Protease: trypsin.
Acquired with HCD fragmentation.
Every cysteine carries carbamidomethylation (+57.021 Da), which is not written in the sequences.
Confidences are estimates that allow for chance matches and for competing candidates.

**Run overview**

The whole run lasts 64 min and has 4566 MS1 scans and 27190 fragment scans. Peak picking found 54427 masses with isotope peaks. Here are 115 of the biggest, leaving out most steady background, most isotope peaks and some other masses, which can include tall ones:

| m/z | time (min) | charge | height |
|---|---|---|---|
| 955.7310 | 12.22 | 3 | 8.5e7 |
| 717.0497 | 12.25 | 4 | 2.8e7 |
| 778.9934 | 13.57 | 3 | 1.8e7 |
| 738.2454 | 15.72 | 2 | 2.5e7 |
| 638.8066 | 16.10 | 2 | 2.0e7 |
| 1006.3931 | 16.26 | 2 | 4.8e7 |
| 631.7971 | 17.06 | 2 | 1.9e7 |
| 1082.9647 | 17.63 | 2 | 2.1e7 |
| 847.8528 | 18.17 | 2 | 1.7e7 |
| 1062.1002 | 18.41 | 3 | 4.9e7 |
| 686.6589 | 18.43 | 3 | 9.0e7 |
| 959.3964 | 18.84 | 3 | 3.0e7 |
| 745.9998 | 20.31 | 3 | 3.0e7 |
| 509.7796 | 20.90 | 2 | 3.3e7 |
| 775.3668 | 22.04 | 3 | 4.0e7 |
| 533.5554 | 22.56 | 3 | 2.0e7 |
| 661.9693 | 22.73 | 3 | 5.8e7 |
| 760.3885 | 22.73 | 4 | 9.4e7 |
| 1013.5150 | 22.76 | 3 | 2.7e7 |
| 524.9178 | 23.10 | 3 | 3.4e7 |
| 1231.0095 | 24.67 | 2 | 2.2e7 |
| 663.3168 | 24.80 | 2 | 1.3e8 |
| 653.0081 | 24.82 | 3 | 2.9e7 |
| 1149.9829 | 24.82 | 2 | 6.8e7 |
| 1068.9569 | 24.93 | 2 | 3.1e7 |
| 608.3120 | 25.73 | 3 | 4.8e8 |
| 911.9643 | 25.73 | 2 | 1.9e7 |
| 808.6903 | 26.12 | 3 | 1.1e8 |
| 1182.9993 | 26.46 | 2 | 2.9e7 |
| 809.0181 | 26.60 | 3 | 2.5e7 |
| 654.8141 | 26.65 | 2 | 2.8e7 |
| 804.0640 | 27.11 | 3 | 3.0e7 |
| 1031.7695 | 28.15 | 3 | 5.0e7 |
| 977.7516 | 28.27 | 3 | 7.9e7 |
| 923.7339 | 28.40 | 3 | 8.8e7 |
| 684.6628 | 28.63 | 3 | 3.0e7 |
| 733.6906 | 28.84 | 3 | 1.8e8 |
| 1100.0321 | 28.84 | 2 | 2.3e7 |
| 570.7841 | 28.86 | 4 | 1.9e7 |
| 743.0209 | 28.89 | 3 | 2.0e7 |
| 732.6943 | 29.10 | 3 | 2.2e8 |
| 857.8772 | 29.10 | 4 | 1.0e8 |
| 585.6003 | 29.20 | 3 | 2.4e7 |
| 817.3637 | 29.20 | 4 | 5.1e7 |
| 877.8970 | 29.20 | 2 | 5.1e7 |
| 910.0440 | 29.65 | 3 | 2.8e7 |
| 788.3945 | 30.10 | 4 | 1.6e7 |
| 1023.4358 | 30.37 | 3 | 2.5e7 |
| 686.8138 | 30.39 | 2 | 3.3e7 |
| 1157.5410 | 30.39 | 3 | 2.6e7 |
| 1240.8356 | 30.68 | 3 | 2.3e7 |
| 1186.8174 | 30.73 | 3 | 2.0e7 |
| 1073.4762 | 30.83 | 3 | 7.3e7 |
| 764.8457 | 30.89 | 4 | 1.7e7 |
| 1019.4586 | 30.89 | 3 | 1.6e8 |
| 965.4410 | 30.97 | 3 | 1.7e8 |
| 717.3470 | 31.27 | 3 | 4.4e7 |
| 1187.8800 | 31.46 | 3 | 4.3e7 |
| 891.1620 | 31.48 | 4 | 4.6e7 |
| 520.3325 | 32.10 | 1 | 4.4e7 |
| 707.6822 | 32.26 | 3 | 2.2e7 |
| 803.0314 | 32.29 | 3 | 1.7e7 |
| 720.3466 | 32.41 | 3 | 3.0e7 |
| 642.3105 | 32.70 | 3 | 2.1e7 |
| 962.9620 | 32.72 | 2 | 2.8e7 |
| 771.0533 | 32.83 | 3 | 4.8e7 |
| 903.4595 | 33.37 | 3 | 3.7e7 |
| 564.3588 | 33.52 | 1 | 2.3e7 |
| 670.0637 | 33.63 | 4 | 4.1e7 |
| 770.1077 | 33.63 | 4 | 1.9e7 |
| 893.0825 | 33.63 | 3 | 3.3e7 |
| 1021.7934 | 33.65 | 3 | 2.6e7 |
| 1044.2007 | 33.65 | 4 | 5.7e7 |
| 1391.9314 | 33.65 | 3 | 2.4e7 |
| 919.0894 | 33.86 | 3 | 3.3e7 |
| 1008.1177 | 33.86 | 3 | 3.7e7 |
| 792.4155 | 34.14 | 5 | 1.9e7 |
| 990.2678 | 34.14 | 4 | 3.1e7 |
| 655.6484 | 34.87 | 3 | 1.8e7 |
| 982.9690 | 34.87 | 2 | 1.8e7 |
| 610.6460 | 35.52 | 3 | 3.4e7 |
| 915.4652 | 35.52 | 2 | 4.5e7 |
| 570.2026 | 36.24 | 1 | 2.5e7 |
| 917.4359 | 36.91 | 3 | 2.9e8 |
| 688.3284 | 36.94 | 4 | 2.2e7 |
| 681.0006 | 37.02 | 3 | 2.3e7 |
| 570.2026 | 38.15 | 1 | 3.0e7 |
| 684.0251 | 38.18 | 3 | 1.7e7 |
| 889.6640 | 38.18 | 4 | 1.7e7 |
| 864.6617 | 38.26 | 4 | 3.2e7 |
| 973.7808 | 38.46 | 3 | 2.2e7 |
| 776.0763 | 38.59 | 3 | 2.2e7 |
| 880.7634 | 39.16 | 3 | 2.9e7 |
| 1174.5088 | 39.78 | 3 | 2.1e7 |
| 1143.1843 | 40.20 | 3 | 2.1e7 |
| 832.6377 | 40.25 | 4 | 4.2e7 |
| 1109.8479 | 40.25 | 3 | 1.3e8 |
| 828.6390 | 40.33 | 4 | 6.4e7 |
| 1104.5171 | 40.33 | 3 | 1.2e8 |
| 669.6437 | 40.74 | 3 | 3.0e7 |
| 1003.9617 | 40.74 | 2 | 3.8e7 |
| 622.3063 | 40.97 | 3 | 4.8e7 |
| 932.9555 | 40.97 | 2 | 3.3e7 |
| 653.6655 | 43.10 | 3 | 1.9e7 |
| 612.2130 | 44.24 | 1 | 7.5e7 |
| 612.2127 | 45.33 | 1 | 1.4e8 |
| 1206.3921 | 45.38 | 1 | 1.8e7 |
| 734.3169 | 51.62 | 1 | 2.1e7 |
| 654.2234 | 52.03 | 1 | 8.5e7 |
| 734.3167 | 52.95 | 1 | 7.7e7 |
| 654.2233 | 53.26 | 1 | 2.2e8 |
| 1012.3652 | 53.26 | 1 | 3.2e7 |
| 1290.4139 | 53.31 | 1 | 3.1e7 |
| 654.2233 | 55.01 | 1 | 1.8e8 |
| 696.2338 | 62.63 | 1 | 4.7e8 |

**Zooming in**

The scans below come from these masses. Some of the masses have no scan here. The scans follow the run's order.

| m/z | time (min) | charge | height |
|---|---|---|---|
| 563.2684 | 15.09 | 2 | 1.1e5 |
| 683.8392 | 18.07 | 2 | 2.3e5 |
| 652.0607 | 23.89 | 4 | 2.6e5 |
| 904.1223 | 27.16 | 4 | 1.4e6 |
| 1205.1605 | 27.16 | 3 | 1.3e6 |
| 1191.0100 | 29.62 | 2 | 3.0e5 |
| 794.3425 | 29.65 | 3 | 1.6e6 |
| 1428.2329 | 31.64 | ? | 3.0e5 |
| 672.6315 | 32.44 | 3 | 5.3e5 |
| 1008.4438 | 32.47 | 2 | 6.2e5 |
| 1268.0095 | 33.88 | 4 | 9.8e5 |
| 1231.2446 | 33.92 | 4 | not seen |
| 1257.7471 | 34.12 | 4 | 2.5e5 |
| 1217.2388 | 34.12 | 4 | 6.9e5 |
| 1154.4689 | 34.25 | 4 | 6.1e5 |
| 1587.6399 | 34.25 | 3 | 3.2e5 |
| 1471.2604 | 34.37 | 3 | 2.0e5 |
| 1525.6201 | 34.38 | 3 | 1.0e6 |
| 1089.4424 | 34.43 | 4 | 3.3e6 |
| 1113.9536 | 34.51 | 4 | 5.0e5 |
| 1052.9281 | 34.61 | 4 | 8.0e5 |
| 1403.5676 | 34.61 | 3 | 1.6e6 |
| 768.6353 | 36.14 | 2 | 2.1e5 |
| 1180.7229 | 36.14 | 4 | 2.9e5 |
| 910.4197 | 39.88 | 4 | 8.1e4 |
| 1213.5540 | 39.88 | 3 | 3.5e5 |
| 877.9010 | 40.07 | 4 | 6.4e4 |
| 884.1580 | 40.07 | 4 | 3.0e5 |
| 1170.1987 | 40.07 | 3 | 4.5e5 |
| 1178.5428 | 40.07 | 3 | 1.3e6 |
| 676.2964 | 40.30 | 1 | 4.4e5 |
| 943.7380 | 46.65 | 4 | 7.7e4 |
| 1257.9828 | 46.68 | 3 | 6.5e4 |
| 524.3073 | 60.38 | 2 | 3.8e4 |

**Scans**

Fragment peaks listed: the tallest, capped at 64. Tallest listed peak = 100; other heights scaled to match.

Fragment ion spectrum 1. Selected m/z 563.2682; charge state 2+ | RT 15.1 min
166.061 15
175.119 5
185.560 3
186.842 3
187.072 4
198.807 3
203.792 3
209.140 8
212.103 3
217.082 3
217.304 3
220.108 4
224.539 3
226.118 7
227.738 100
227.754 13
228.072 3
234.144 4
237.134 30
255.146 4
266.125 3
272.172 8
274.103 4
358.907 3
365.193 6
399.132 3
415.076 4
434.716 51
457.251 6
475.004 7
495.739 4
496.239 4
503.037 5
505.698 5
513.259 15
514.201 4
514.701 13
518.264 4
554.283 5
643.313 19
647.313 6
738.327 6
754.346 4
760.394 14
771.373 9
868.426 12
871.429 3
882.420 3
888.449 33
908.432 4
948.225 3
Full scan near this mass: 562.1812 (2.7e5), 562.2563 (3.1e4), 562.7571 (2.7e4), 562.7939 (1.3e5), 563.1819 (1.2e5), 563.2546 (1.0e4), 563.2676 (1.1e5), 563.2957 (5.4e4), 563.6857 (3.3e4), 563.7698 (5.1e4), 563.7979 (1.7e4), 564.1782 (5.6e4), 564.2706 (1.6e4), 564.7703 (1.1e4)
Best candidate: AGEPQGEGQPR (0.99)
Fragment annotation: 175.119 = y1, 272.172 = y2, 457.251 = y4, 643.313 = y6, 771.373 = y7, 868.426 = y8, 434.716 = y8(2+), 255.146 = y2-17, 754.346 = y7-17
Likely interfering peptide: VHQLETQNR, 2+, precursor 562.79. Ions: 237.134 = b2, 365.193 = b3, 518.264 = y4, 647.313 = y5, 760.394 = y6, 888.449 = y7

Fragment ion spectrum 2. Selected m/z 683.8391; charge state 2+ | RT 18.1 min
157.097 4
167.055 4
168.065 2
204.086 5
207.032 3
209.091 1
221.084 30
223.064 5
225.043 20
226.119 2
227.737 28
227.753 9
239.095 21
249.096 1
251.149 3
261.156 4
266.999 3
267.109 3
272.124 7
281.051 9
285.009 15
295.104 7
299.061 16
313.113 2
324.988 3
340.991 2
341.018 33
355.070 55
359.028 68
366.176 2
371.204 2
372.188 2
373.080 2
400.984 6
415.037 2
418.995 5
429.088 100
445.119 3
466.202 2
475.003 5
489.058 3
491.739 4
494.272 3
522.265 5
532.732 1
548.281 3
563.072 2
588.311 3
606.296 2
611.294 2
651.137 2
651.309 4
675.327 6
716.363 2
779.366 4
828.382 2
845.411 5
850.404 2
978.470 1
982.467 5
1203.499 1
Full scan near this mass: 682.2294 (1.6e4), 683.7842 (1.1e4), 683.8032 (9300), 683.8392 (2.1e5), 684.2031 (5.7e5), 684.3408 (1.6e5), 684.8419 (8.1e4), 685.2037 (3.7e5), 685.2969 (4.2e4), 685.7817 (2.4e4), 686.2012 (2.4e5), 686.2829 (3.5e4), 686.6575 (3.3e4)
Best candidate: GVDLHEQAQQNK (0.90)
Fragment annotation: 261.156 = y2, 588.311 = y5, 716.363 = y6, 845.411 = y7, 982.467 = y8, 491.739 = y8(2+), 548.281 = y9(2+), 157.097 = b2, 272.124 = b3, 522.265 = b5, 651.309 = b6, 779.366 = b7, 850.404 = b8, 978.470 = b9, 371.204 = y3-18, 372.188 = y3-17, 828.382 = y7-17, 494.272 = a5, 675.327 = precursor-17(2+)

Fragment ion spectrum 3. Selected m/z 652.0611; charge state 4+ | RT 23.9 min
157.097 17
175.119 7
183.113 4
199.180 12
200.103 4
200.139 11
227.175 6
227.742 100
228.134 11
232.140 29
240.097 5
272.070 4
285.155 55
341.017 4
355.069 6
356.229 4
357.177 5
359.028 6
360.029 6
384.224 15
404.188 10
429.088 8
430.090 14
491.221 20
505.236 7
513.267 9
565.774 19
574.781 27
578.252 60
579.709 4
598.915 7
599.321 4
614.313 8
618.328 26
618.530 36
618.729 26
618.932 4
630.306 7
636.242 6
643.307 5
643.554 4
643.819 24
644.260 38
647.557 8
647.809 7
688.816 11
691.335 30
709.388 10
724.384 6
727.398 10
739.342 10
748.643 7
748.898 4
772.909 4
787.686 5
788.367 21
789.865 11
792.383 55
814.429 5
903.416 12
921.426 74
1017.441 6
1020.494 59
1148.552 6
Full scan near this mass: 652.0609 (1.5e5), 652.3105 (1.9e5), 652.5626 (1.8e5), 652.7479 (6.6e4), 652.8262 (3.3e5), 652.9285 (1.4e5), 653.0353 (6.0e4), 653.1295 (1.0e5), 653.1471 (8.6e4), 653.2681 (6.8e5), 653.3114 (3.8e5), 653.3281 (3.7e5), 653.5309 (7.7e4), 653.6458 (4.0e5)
Best candidate: IINLDNESQTTSSSNNEKPEQEK (0.60)
Fragment annotation: 630.306 = y5, 688.816 = y12(2+), 739.342 = y13(2+), 789.865 = y14(2+), 227.175 = b2, 199.180 = a2, 647.557 = precursor-18(4+), 647.809 = precursor-17(4+)
Likely interfering peptide: GVQVETISSGDGR, 2+, precursor 652.83. Ions: 157.097 = b2, 175.119 = y1, 232.140 = y2, 285.155 = b3, 384.224 = b4, 404.188 = y4, 491.221 = y5, 513.267 = b5, 578.252 = y6, 614.313 = b6, 691.335 = y7, 727.398 = b7, 792.383 = y8, 814.429 = b8, 921.426 = y9, 1020.494 = y10, 1148.552 = y11

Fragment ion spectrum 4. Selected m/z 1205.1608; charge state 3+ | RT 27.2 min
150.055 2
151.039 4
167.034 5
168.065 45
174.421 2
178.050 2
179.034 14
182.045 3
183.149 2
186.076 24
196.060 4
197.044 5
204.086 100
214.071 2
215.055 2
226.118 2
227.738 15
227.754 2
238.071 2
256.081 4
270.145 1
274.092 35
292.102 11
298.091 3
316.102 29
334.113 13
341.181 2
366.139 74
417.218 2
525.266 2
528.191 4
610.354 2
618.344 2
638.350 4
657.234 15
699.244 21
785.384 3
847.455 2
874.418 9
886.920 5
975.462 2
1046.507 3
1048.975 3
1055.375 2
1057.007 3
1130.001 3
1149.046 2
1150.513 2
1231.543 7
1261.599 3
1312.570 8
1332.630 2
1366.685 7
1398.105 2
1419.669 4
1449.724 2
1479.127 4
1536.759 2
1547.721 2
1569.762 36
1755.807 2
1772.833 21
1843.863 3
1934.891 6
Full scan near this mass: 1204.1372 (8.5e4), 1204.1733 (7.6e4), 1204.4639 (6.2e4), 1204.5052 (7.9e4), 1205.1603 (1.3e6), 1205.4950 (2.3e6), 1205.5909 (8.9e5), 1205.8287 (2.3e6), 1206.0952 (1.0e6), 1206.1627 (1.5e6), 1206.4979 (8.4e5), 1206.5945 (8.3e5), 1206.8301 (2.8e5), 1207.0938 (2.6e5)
Best candidate: YLN(HexNAc5Hex4NeuAc2)ETQQLTEK selected as M+1 (0.90)
Fragment annotation: 618.344 = y5, 847.455 = y7, 168.065 = HexNAc-2H2O, 186.076 = HexNAc-H2O, 204.086 = HexNAc, 274.092 = NeuAc-H2O, 292.102 = NeuAc, 366.139 = HexHexNAc, 528.191 = Hex2HexNAc, 657.234 = HexHexNAcNeuAc, 785.384 = Y1(2+), 886.920 = Y2(2+), 1048.975 = Y4(2+), 1130.001 = Y5(2+), 1366.685 = Y0, 1569.762 = Y1, 1772.833 = Y2, 1934.891 = Y3

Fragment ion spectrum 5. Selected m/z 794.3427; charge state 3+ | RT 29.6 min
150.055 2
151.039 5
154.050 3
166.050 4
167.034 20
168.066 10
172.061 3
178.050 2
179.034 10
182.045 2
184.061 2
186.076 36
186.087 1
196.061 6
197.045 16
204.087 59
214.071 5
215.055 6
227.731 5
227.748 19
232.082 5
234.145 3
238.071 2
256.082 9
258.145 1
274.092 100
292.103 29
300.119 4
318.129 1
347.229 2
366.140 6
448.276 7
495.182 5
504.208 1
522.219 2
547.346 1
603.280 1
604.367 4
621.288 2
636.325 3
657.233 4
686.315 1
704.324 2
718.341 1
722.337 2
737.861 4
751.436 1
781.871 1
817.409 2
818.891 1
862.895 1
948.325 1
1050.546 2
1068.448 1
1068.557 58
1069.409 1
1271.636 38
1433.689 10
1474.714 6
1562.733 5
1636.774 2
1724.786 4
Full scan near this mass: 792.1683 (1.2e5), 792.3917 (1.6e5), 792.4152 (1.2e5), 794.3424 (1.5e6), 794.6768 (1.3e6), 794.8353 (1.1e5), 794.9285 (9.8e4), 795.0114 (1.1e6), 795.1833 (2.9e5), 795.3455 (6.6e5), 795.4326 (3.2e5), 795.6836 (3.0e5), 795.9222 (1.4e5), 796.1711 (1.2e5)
Best candidate: DTTFGVTLSK plus O-linked sugar of composition HexNAc2Hex2NeuAc2 (+1312.455 Da), site not determined (0.90)
Fragment annotation: 234.145 = y2, 347.229 = y3, 448.276 = y4, 547.346 = y5, 604.367 = y6, 751.436 = y7, 318.129 = b3, 522.219 = b5, 621.288 = b6, 722.337 = b7, 300.119 = b3-18, 504.208 = b5-18, 603.280 = b6-18, 704.324 = b7-18, 817.409 = b8-18, 168.066 = HexNAc-2H2O, 186.076 = HexNAc-H2O, 204.087 = HexNAc, 274.092 = NeuAc-H2O, 292.103 = NeuAc, 366.140 = HexHexNAc, 636.325 = Y1(2+), 657.233 = HexHexNAcNeuAc, 1068.557 = Y0, 1271.636 = Y1, 258.145 = int. GVT

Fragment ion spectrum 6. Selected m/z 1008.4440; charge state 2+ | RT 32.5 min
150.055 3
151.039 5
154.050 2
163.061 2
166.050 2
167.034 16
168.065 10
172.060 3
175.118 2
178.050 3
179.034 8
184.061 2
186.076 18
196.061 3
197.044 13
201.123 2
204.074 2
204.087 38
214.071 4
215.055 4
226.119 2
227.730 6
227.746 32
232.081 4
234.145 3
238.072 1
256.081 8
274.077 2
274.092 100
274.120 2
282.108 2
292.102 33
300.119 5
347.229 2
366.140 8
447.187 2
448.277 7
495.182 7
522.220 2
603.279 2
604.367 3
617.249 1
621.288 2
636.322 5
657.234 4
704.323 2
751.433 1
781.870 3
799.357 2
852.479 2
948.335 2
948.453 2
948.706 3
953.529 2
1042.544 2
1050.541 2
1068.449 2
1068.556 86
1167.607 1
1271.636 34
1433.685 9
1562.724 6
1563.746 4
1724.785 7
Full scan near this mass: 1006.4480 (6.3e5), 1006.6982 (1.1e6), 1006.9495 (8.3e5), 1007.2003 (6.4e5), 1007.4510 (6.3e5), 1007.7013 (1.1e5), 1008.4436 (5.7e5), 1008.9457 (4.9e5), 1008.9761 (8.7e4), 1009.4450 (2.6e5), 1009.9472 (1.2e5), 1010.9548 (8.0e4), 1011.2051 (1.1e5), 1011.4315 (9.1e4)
Best candidate: DTTFGVTLSK, carrying O-linked sugar of composition HexNAc1Hex1NeuAc2 (+947.323 Da) at an undetermined site (0.90)
Fragment annotation: 234.145 = y2, 347.229 = y3, 448.277 = y4, 604.367 = y6, 751.433 = y7, 852.479 = y8, 953.529 = y9, 522.220 = b5, 621.288 = b6, 300.119 = b3-18, 447.187 = b4-18, 603.279 = b6-18, 704.323 = b7-18, 168.065 = HexNAc-2H2O, 186.076 = HexNAc-H2O, 204.087 = HexNAc, 274.092 = NeuAc-H2O, 292.102 = NeuAc, 366.140 = HexHexNAc, 636.322 = Y1(2+), 657.234 = HexHexNAcNeuAc, 1068.556 = Y0, 1271.636 = Y1, 201.123 = int. VT

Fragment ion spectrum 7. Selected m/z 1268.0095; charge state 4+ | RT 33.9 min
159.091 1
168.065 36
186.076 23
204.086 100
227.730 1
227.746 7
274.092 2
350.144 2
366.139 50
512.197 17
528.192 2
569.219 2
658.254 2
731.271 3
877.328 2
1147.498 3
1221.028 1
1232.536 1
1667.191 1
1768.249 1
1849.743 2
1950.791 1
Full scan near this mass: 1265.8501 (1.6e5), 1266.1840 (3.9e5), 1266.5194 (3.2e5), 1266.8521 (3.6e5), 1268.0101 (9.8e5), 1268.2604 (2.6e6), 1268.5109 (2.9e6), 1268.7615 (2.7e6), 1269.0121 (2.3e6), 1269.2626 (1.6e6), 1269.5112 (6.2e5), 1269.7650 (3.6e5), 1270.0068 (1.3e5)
Best candidate: no confident match

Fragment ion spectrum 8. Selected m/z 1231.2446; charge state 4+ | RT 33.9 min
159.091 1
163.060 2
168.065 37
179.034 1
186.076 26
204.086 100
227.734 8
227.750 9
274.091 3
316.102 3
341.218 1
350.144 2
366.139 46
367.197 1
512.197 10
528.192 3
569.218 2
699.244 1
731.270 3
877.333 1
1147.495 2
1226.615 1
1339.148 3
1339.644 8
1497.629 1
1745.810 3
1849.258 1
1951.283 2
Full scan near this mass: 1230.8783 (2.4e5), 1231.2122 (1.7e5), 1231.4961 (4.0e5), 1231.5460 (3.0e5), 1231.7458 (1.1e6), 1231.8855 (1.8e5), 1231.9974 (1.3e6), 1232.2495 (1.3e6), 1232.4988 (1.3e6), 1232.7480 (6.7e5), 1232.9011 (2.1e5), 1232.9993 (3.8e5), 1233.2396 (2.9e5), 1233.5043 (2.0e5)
Best candidate: no peptide assigned

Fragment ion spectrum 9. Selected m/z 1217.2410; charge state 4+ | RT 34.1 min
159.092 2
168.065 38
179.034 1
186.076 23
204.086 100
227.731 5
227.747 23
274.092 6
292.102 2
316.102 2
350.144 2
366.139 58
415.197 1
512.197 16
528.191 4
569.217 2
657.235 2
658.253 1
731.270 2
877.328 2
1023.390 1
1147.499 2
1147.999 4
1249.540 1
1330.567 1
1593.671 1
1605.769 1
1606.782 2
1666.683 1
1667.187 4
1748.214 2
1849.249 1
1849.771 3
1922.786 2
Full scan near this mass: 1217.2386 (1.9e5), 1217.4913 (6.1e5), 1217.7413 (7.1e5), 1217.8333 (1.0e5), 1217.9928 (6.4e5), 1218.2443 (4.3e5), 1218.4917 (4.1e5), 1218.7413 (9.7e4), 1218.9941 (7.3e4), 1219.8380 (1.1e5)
Best candidate: none found

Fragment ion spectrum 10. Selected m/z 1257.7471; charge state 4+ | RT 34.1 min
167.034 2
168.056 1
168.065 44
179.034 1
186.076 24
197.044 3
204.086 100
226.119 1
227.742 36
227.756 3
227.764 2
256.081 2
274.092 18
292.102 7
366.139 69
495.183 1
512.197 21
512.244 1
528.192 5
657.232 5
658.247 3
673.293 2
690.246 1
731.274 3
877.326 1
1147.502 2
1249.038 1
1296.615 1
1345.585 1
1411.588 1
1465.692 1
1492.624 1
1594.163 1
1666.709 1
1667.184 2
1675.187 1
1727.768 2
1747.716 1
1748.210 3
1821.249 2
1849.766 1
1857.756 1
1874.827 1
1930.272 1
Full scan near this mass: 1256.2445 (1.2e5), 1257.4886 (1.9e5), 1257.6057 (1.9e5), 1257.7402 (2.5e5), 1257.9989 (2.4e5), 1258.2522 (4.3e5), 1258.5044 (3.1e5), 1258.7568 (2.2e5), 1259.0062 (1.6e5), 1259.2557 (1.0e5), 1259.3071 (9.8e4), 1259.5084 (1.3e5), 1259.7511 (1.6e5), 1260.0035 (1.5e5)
Best candidate: unknown

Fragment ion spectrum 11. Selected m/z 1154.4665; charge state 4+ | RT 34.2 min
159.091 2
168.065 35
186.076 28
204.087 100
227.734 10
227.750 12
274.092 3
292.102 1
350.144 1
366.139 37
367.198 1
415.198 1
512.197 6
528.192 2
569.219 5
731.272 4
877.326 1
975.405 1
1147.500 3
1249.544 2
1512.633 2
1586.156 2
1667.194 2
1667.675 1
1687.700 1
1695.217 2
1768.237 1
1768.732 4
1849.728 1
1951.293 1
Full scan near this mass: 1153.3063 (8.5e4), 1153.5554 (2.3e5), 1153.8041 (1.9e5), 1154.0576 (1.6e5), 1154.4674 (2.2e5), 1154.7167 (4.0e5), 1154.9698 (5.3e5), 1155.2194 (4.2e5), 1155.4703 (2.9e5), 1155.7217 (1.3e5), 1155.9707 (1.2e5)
Best candidate: no confident match

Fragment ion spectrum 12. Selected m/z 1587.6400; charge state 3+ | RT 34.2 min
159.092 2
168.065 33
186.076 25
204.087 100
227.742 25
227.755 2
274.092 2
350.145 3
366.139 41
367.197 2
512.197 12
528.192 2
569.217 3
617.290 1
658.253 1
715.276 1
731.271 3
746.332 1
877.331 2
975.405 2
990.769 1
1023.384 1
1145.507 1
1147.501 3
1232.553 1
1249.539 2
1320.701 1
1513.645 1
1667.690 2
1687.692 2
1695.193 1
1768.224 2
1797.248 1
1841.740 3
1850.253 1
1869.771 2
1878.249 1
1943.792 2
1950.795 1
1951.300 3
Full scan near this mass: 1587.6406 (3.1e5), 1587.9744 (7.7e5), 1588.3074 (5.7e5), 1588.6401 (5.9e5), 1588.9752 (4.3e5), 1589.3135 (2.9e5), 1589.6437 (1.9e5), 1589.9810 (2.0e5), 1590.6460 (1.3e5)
Best candidate: unknown

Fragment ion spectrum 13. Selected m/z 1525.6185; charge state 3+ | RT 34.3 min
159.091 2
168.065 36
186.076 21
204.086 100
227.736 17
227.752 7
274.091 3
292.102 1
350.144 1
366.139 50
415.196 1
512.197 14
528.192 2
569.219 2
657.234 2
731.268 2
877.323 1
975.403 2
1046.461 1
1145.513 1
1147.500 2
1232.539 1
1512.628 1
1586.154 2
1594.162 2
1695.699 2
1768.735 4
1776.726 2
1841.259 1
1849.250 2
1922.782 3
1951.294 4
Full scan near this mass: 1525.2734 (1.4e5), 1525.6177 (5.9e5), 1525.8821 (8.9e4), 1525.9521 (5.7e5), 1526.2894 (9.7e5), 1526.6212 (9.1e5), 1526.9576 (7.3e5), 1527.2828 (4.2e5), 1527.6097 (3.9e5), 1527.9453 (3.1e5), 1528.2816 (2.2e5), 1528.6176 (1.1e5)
Best candidate: none found

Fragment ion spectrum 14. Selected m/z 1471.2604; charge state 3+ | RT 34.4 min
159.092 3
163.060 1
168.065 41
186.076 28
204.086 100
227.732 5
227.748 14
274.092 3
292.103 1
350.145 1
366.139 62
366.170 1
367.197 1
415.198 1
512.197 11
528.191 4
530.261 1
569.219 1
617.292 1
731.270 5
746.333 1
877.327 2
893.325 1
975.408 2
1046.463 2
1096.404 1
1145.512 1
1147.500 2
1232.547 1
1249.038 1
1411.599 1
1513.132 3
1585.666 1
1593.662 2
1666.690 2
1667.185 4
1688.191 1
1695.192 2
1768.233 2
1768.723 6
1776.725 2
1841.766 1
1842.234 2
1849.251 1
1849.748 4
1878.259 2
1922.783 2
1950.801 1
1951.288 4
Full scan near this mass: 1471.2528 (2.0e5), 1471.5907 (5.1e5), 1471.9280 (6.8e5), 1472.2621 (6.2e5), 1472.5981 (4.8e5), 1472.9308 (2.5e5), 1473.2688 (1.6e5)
Best candidate: LDWLGNCSGLNDESYGYK, glycosylated (about 2321 Da of glycan, composition uncertain) (0.90)
Fragment annotation: 367.197 = y3, 530.261 = y4, 617.292 = y5, 746.333 = y6, 975.408 = y8, 1145.512 = y10, 1232.547 = y11, 415.198 = b3, 168.065 = HexNAc-2H2O, 186.076 = HexNAc-H2O, 204.086 = HexNAc, 366.139 = HexHexNAc, 512.197 = HexHexNAcFuc, 528.191 = Hex2HexNAc, 1147.500 = Y1(2+), 1249.038 = Y2(2+), 159.092 = imm. W

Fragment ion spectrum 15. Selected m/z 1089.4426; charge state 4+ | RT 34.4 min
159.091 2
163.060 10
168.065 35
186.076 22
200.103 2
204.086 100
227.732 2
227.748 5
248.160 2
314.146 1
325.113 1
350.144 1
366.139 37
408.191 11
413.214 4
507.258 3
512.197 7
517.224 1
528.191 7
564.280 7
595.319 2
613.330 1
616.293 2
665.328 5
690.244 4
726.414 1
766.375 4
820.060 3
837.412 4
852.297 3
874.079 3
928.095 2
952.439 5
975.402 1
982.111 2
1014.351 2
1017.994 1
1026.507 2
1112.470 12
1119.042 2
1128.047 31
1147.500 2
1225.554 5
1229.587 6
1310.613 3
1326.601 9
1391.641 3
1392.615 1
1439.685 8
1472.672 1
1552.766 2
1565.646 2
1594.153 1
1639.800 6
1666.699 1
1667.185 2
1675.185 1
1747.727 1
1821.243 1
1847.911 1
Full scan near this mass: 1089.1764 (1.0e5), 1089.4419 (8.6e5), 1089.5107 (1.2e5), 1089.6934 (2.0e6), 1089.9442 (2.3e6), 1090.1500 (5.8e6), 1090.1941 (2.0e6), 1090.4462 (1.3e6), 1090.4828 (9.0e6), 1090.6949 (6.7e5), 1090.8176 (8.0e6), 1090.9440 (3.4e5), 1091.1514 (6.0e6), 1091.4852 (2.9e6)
Best candidate: no reliable match

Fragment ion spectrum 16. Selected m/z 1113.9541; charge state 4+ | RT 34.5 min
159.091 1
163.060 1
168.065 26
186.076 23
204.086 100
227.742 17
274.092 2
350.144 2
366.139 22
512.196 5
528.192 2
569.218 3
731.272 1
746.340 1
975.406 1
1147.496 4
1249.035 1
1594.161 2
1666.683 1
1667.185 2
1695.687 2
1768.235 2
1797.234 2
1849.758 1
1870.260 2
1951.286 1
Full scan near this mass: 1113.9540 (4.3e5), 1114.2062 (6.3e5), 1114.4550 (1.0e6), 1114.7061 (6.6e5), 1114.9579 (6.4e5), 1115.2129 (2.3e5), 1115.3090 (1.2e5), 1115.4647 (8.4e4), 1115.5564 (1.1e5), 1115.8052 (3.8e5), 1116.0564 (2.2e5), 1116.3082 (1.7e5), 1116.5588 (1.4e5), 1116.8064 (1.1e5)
Best candidate: unidentified

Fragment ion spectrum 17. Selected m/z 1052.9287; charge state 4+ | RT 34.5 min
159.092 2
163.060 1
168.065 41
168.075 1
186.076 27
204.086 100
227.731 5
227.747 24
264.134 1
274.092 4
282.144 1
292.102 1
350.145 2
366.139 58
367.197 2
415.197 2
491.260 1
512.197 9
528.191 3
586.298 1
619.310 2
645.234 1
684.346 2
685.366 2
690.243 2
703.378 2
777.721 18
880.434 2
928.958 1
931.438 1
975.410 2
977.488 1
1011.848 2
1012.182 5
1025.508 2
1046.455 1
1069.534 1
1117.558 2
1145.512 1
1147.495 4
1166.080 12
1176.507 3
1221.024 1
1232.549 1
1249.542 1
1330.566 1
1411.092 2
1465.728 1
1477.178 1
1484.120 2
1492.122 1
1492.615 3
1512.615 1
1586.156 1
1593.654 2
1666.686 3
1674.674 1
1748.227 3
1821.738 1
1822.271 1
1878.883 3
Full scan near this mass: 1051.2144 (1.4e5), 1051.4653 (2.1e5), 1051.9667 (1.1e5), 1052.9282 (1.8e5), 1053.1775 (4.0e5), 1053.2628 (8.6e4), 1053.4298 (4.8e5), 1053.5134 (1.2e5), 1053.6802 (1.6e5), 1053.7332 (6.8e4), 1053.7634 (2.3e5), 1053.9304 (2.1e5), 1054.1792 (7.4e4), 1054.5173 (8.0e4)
Best candidate: LDWLGNCSGLNDESYGYK with an N-glycan of about 2118 Da, composition not settled (0.90)
Fragment annotation: 367.197 = y3, 975.410 = y8, 1145.512 = y10, 1232.549 = y11, 415.197 = b3, 168.065 = HexNAc-2H2O, 186.076 = HexNAc-H2O, 204.086 = HexNAc, 366.139 = HexHexNAc, 512.197 = HexHexNAcFuc, 528.191 = Hex2HexNAc, 1147.495 = Y1(2+), 1411.092 = Y4(2+), 1492.122 = Y5(2+), 159.092 = imm. W, 1492.615 = Y5(2+)+i

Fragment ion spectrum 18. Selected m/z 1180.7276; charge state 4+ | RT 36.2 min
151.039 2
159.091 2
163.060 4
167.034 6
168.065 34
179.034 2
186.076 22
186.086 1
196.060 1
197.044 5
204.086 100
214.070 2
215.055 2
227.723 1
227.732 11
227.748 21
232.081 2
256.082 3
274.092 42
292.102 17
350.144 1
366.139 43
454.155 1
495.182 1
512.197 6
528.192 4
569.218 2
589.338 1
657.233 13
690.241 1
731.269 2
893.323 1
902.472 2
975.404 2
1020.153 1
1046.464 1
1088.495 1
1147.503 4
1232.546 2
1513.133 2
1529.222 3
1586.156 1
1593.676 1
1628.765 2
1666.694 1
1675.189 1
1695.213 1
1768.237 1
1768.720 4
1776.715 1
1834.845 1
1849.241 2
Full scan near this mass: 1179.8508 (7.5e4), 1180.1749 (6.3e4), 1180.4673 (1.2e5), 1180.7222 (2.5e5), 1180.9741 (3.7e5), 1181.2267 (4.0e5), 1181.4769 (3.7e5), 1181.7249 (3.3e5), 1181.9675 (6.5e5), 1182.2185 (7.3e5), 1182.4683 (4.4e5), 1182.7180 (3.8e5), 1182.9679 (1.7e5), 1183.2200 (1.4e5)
Best candidate: no confident match

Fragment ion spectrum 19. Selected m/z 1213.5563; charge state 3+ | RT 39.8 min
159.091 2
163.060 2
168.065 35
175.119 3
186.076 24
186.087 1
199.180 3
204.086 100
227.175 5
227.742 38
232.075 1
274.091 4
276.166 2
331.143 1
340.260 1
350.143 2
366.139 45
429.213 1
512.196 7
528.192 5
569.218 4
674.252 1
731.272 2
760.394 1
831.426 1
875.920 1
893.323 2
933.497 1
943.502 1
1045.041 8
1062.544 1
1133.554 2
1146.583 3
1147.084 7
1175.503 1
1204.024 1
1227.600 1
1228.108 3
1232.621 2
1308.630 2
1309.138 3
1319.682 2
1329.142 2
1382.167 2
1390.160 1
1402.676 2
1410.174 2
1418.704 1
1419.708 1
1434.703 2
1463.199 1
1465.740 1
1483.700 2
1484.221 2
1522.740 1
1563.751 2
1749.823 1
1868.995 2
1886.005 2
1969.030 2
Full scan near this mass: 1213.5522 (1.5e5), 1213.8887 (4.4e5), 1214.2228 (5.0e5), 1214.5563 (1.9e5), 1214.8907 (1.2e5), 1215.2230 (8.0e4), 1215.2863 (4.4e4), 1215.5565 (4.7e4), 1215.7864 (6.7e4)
Best candidate: ILIWEDGSLEINNITR carrying about 1753 Da of N-glycan of unsettled composition (0.90)
Fragment annotation: 175.119 = y1, 276.166 = y2, 227.175 = b2, 340.260 = b3, 199.180 = a2, 168.065 = HexNAc-2H2O, 186.076 = HexNAc-H2O, 204.086 = HexNAc, 366.139 = HexHexNAc, 512.196 = HexHexNAcFuc, 528.192 = Hex2HexNAc, 943.502 = Y0(2+), 1045.041 = Y1(2+), 1146.583 = Y2(2+), 1227.600 = Y3(2+), 1308.630 = Y4(2+), 1886.005 = Y0, 429.213 = int. IWE, 159.091 = imm. W, 1147.084 = Y2(2+)+i, 1228.108 = Y3(2+)+i, 1309.138 = Y4(2+)+i

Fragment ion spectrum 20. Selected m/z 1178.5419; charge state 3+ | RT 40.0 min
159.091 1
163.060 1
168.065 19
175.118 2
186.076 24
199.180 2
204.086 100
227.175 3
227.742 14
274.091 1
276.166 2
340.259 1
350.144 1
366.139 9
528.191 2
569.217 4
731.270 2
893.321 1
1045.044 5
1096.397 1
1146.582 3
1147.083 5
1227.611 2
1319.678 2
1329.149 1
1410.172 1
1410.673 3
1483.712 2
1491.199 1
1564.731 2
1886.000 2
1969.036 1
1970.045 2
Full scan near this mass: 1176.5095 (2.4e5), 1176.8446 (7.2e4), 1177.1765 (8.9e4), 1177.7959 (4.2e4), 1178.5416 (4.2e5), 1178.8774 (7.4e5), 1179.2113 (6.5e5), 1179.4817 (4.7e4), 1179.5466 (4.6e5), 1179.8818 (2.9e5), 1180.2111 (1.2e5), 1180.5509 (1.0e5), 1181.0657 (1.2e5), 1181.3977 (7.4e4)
Best candidate: ILIWEDGSLEINNITR with an N-glycan of about 1648 Da, composition not settled (0.90)
Fragment annotation: 175.118 = y1, 276.166 = y2, 227.175 = b2, 340.259 = b3, 199.180 = a2, 168.065 = HexNAc-2H2O, 186.076 = HexNAc-H2O, 204.086 = HexNAc, 366.139 = HexHexNAc, 528.191 = Hex2HexNAc, 1045.044 = Y1(2+), 1146.582 = Y2(2+), 1227.611 = Y3(2+), 1886.000 = Y0, 159.091 = imm. W, 1147.083 = Y2(2+)+i

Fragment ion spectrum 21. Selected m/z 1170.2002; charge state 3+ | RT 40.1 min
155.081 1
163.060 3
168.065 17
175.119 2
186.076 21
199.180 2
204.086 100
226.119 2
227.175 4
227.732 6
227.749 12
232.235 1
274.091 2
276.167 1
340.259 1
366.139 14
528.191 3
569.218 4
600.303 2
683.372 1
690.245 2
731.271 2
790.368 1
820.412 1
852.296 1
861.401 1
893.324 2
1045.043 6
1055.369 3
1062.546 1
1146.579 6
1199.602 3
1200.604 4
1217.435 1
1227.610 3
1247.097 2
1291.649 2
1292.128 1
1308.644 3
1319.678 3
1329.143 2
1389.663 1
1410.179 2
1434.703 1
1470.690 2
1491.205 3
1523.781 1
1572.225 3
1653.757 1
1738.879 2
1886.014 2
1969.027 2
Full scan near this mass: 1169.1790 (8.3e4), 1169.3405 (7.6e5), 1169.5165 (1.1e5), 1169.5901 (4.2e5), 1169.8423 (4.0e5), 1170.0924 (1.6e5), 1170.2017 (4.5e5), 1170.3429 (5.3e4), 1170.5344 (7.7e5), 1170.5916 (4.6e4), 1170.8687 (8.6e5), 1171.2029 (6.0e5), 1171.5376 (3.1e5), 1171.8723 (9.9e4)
Best candidate: ILIWEDGSLEINN(HexNAc4Hex5)ITR (0.90)
Fragment annotation: 175.119 = y1, 276.167 = y2, 227.175 = b2, 340.259 = b3, 600.303 = y5-17, 199.180 = a2, 168.065 = HexNAc-2H2O, 186.076 = HexNAc-H2O, 204.086 = HexNAc, 366.139 = HexHexNAc, 528.191 = Hex2HexNAc, 1045.043 = Y1(2+), 1146.579 = Y2(2+), 1227.610 = Y3(2+), 1308.644 = Y4(2+), 1389.663 = Y5(2+), 1886.014 = Y0

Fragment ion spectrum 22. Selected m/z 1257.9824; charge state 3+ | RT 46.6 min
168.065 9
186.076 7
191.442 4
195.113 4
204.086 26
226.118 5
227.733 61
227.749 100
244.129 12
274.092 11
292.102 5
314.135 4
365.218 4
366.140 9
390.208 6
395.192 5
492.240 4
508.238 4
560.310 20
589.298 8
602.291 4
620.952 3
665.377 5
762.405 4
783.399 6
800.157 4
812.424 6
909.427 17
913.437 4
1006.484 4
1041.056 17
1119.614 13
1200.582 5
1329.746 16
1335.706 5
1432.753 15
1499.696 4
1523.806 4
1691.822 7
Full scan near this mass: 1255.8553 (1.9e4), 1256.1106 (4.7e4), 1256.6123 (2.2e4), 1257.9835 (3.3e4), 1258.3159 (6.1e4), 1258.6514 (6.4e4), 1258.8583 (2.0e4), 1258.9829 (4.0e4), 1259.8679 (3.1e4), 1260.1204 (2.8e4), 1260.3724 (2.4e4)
Best candidate: SEQAGPPELPPPPPPAEPPPTDLMPLPPLPLPDGSAR (0.90)
Fragment annotation: 390.208 = y4, 602.291 = y6, 812.424 = y8, 1119.614 = y11, 560.310 = y11(2+), 1329.746 = y13, 665.377 = y13(2+), 1041.056 = y20(2+), 909.427 = b9, 1006.484 = b10, 1200.582 = b12, 1691.822 = b17, 226.118 = int. AGP, 314.135 = int. PTD, 395.192 = int. PPAE, 492.240 = int. PPPAE, 508.238 = int. PPPTD, 589.298 = int. PPPPAE

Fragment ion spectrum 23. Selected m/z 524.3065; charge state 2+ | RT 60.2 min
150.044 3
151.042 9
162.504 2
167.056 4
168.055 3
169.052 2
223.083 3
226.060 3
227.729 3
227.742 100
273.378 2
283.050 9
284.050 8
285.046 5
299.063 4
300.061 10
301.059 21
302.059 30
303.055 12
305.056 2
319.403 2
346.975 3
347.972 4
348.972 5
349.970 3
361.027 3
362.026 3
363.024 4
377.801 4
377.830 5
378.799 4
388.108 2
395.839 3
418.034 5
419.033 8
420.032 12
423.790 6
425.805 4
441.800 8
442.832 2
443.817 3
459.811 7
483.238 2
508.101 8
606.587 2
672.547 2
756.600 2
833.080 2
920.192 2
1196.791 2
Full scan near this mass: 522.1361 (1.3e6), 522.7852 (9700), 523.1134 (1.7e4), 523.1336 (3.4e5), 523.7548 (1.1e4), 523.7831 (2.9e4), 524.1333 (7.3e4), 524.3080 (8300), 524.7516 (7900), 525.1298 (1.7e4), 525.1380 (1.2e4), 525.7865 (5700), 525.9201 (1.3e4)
Best candidate: PQIILNHGR (0.40)
Fragment annotation: 483.238 = y4

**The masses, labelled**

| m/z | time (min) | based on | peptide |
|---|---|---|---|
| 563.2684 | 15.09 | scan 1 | AGEPQGEGQPR |
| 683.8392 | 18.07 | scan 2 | GVDLHEQAQQNK |
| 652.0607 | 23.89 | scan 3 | IINLDNESQTTSSSNNEKPEQEK (uncertain) |
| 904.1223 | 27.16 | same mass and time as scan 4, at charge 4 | YLN(HexNAc5Hex4NeuAc2)ETQQLTEK selected as M+1 |
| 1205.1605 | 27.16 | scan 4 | YLN(HexNAc5Hex4NeuAc2)ETQQLTEK selected as M+1 |
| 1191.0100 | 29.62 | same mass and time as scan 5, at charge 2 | DTTFGVTLSK, carrying O-linked sugar of composition HexNAc2Hex2NeuAc2 (+1312.455 Da) at an undetermined site |
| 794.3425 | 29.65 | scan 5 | DTTFGVTLSK with O-linked sugar of composition HexNAc2Hex2NeuAc2 (+1312.455 Da) (unlocalised) |
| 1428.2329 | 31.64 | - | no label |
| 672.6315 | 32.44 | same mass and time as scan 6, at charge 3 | DTTFGVTLSK and O-linked sugar of composition HexNAc1Hex1NeuAc2 (+947.323 Da), position not fixed by the fragments |
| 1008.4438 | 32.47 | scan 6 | DTTFGVTLSK with O-linked sugar of composition HexNAc1Hex1NeuAc2 (+947.323 Da); the site is not settled |
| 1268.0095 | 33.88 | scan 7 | no label |
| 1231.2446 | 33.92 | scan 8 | no label |
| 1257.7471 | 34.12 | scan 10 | no label |
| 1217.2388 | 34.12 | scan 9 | no label |
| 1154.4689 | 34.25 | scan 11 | no label |
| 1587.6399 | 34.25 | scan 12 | no label |
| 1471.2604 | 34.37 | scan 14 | LDWLGNCSGLNDESYGYK carrying about 2321 Da of N-glycan of unsettled composition |
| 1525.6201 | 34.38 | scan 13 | no label |
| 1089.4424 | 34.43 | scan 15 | no label |
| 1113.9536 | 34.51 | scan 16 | no label |
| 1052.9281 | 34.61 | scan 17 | LDWLGNCSGLNDESYGYK with an N-glycan of about 2118 Da, composition not settled |
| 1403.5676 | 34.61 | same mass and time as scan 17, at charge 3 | LDWLGNCSGLNDESYGYK carrying about 2118 Da of N-glycan of unsettled composition |
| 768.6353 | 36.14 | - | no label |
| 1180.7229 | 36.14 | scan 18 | no label |
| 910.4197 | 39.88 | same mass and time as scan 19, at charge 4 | ILIWEDGSLEINNITR plus an N-glycan near 1753 Da; its composition is open |
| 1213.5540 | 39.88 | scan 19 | ILIWEDGSLEINNITR plus an N-glycan near 1753 Da; its composition is open |
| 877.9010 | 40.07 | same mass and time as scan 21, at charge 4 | ILIWEDGSLEINN(HexNAc4Hex5)ITR |
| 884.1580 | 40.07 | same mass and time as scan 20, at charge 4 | ILIWEDGSLEINNITR carrying about 1648 Da of N-glycan of unsettled composition |
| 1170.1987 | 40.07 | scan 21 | ILIWEDGSLEINN(HexNAc4Hex5)ITR |
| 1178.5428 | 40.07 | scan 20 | ILIWEDGSLEINNITR carrying about 1648 Da of N-glycan of unsettled composition |
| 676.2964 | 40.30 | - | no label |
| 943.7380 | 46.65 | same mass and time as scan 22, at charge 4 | SEQAGPPELPPPPPPAEPPPTDLMPLPPLPLPDGSAR |
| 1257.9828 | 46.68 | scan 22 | SEQAGPPELPPPPPPAEPPPTDLMPLPPLPLPDGSAR |
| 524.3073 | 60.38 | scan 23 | PQIILNHGR (only a guess) |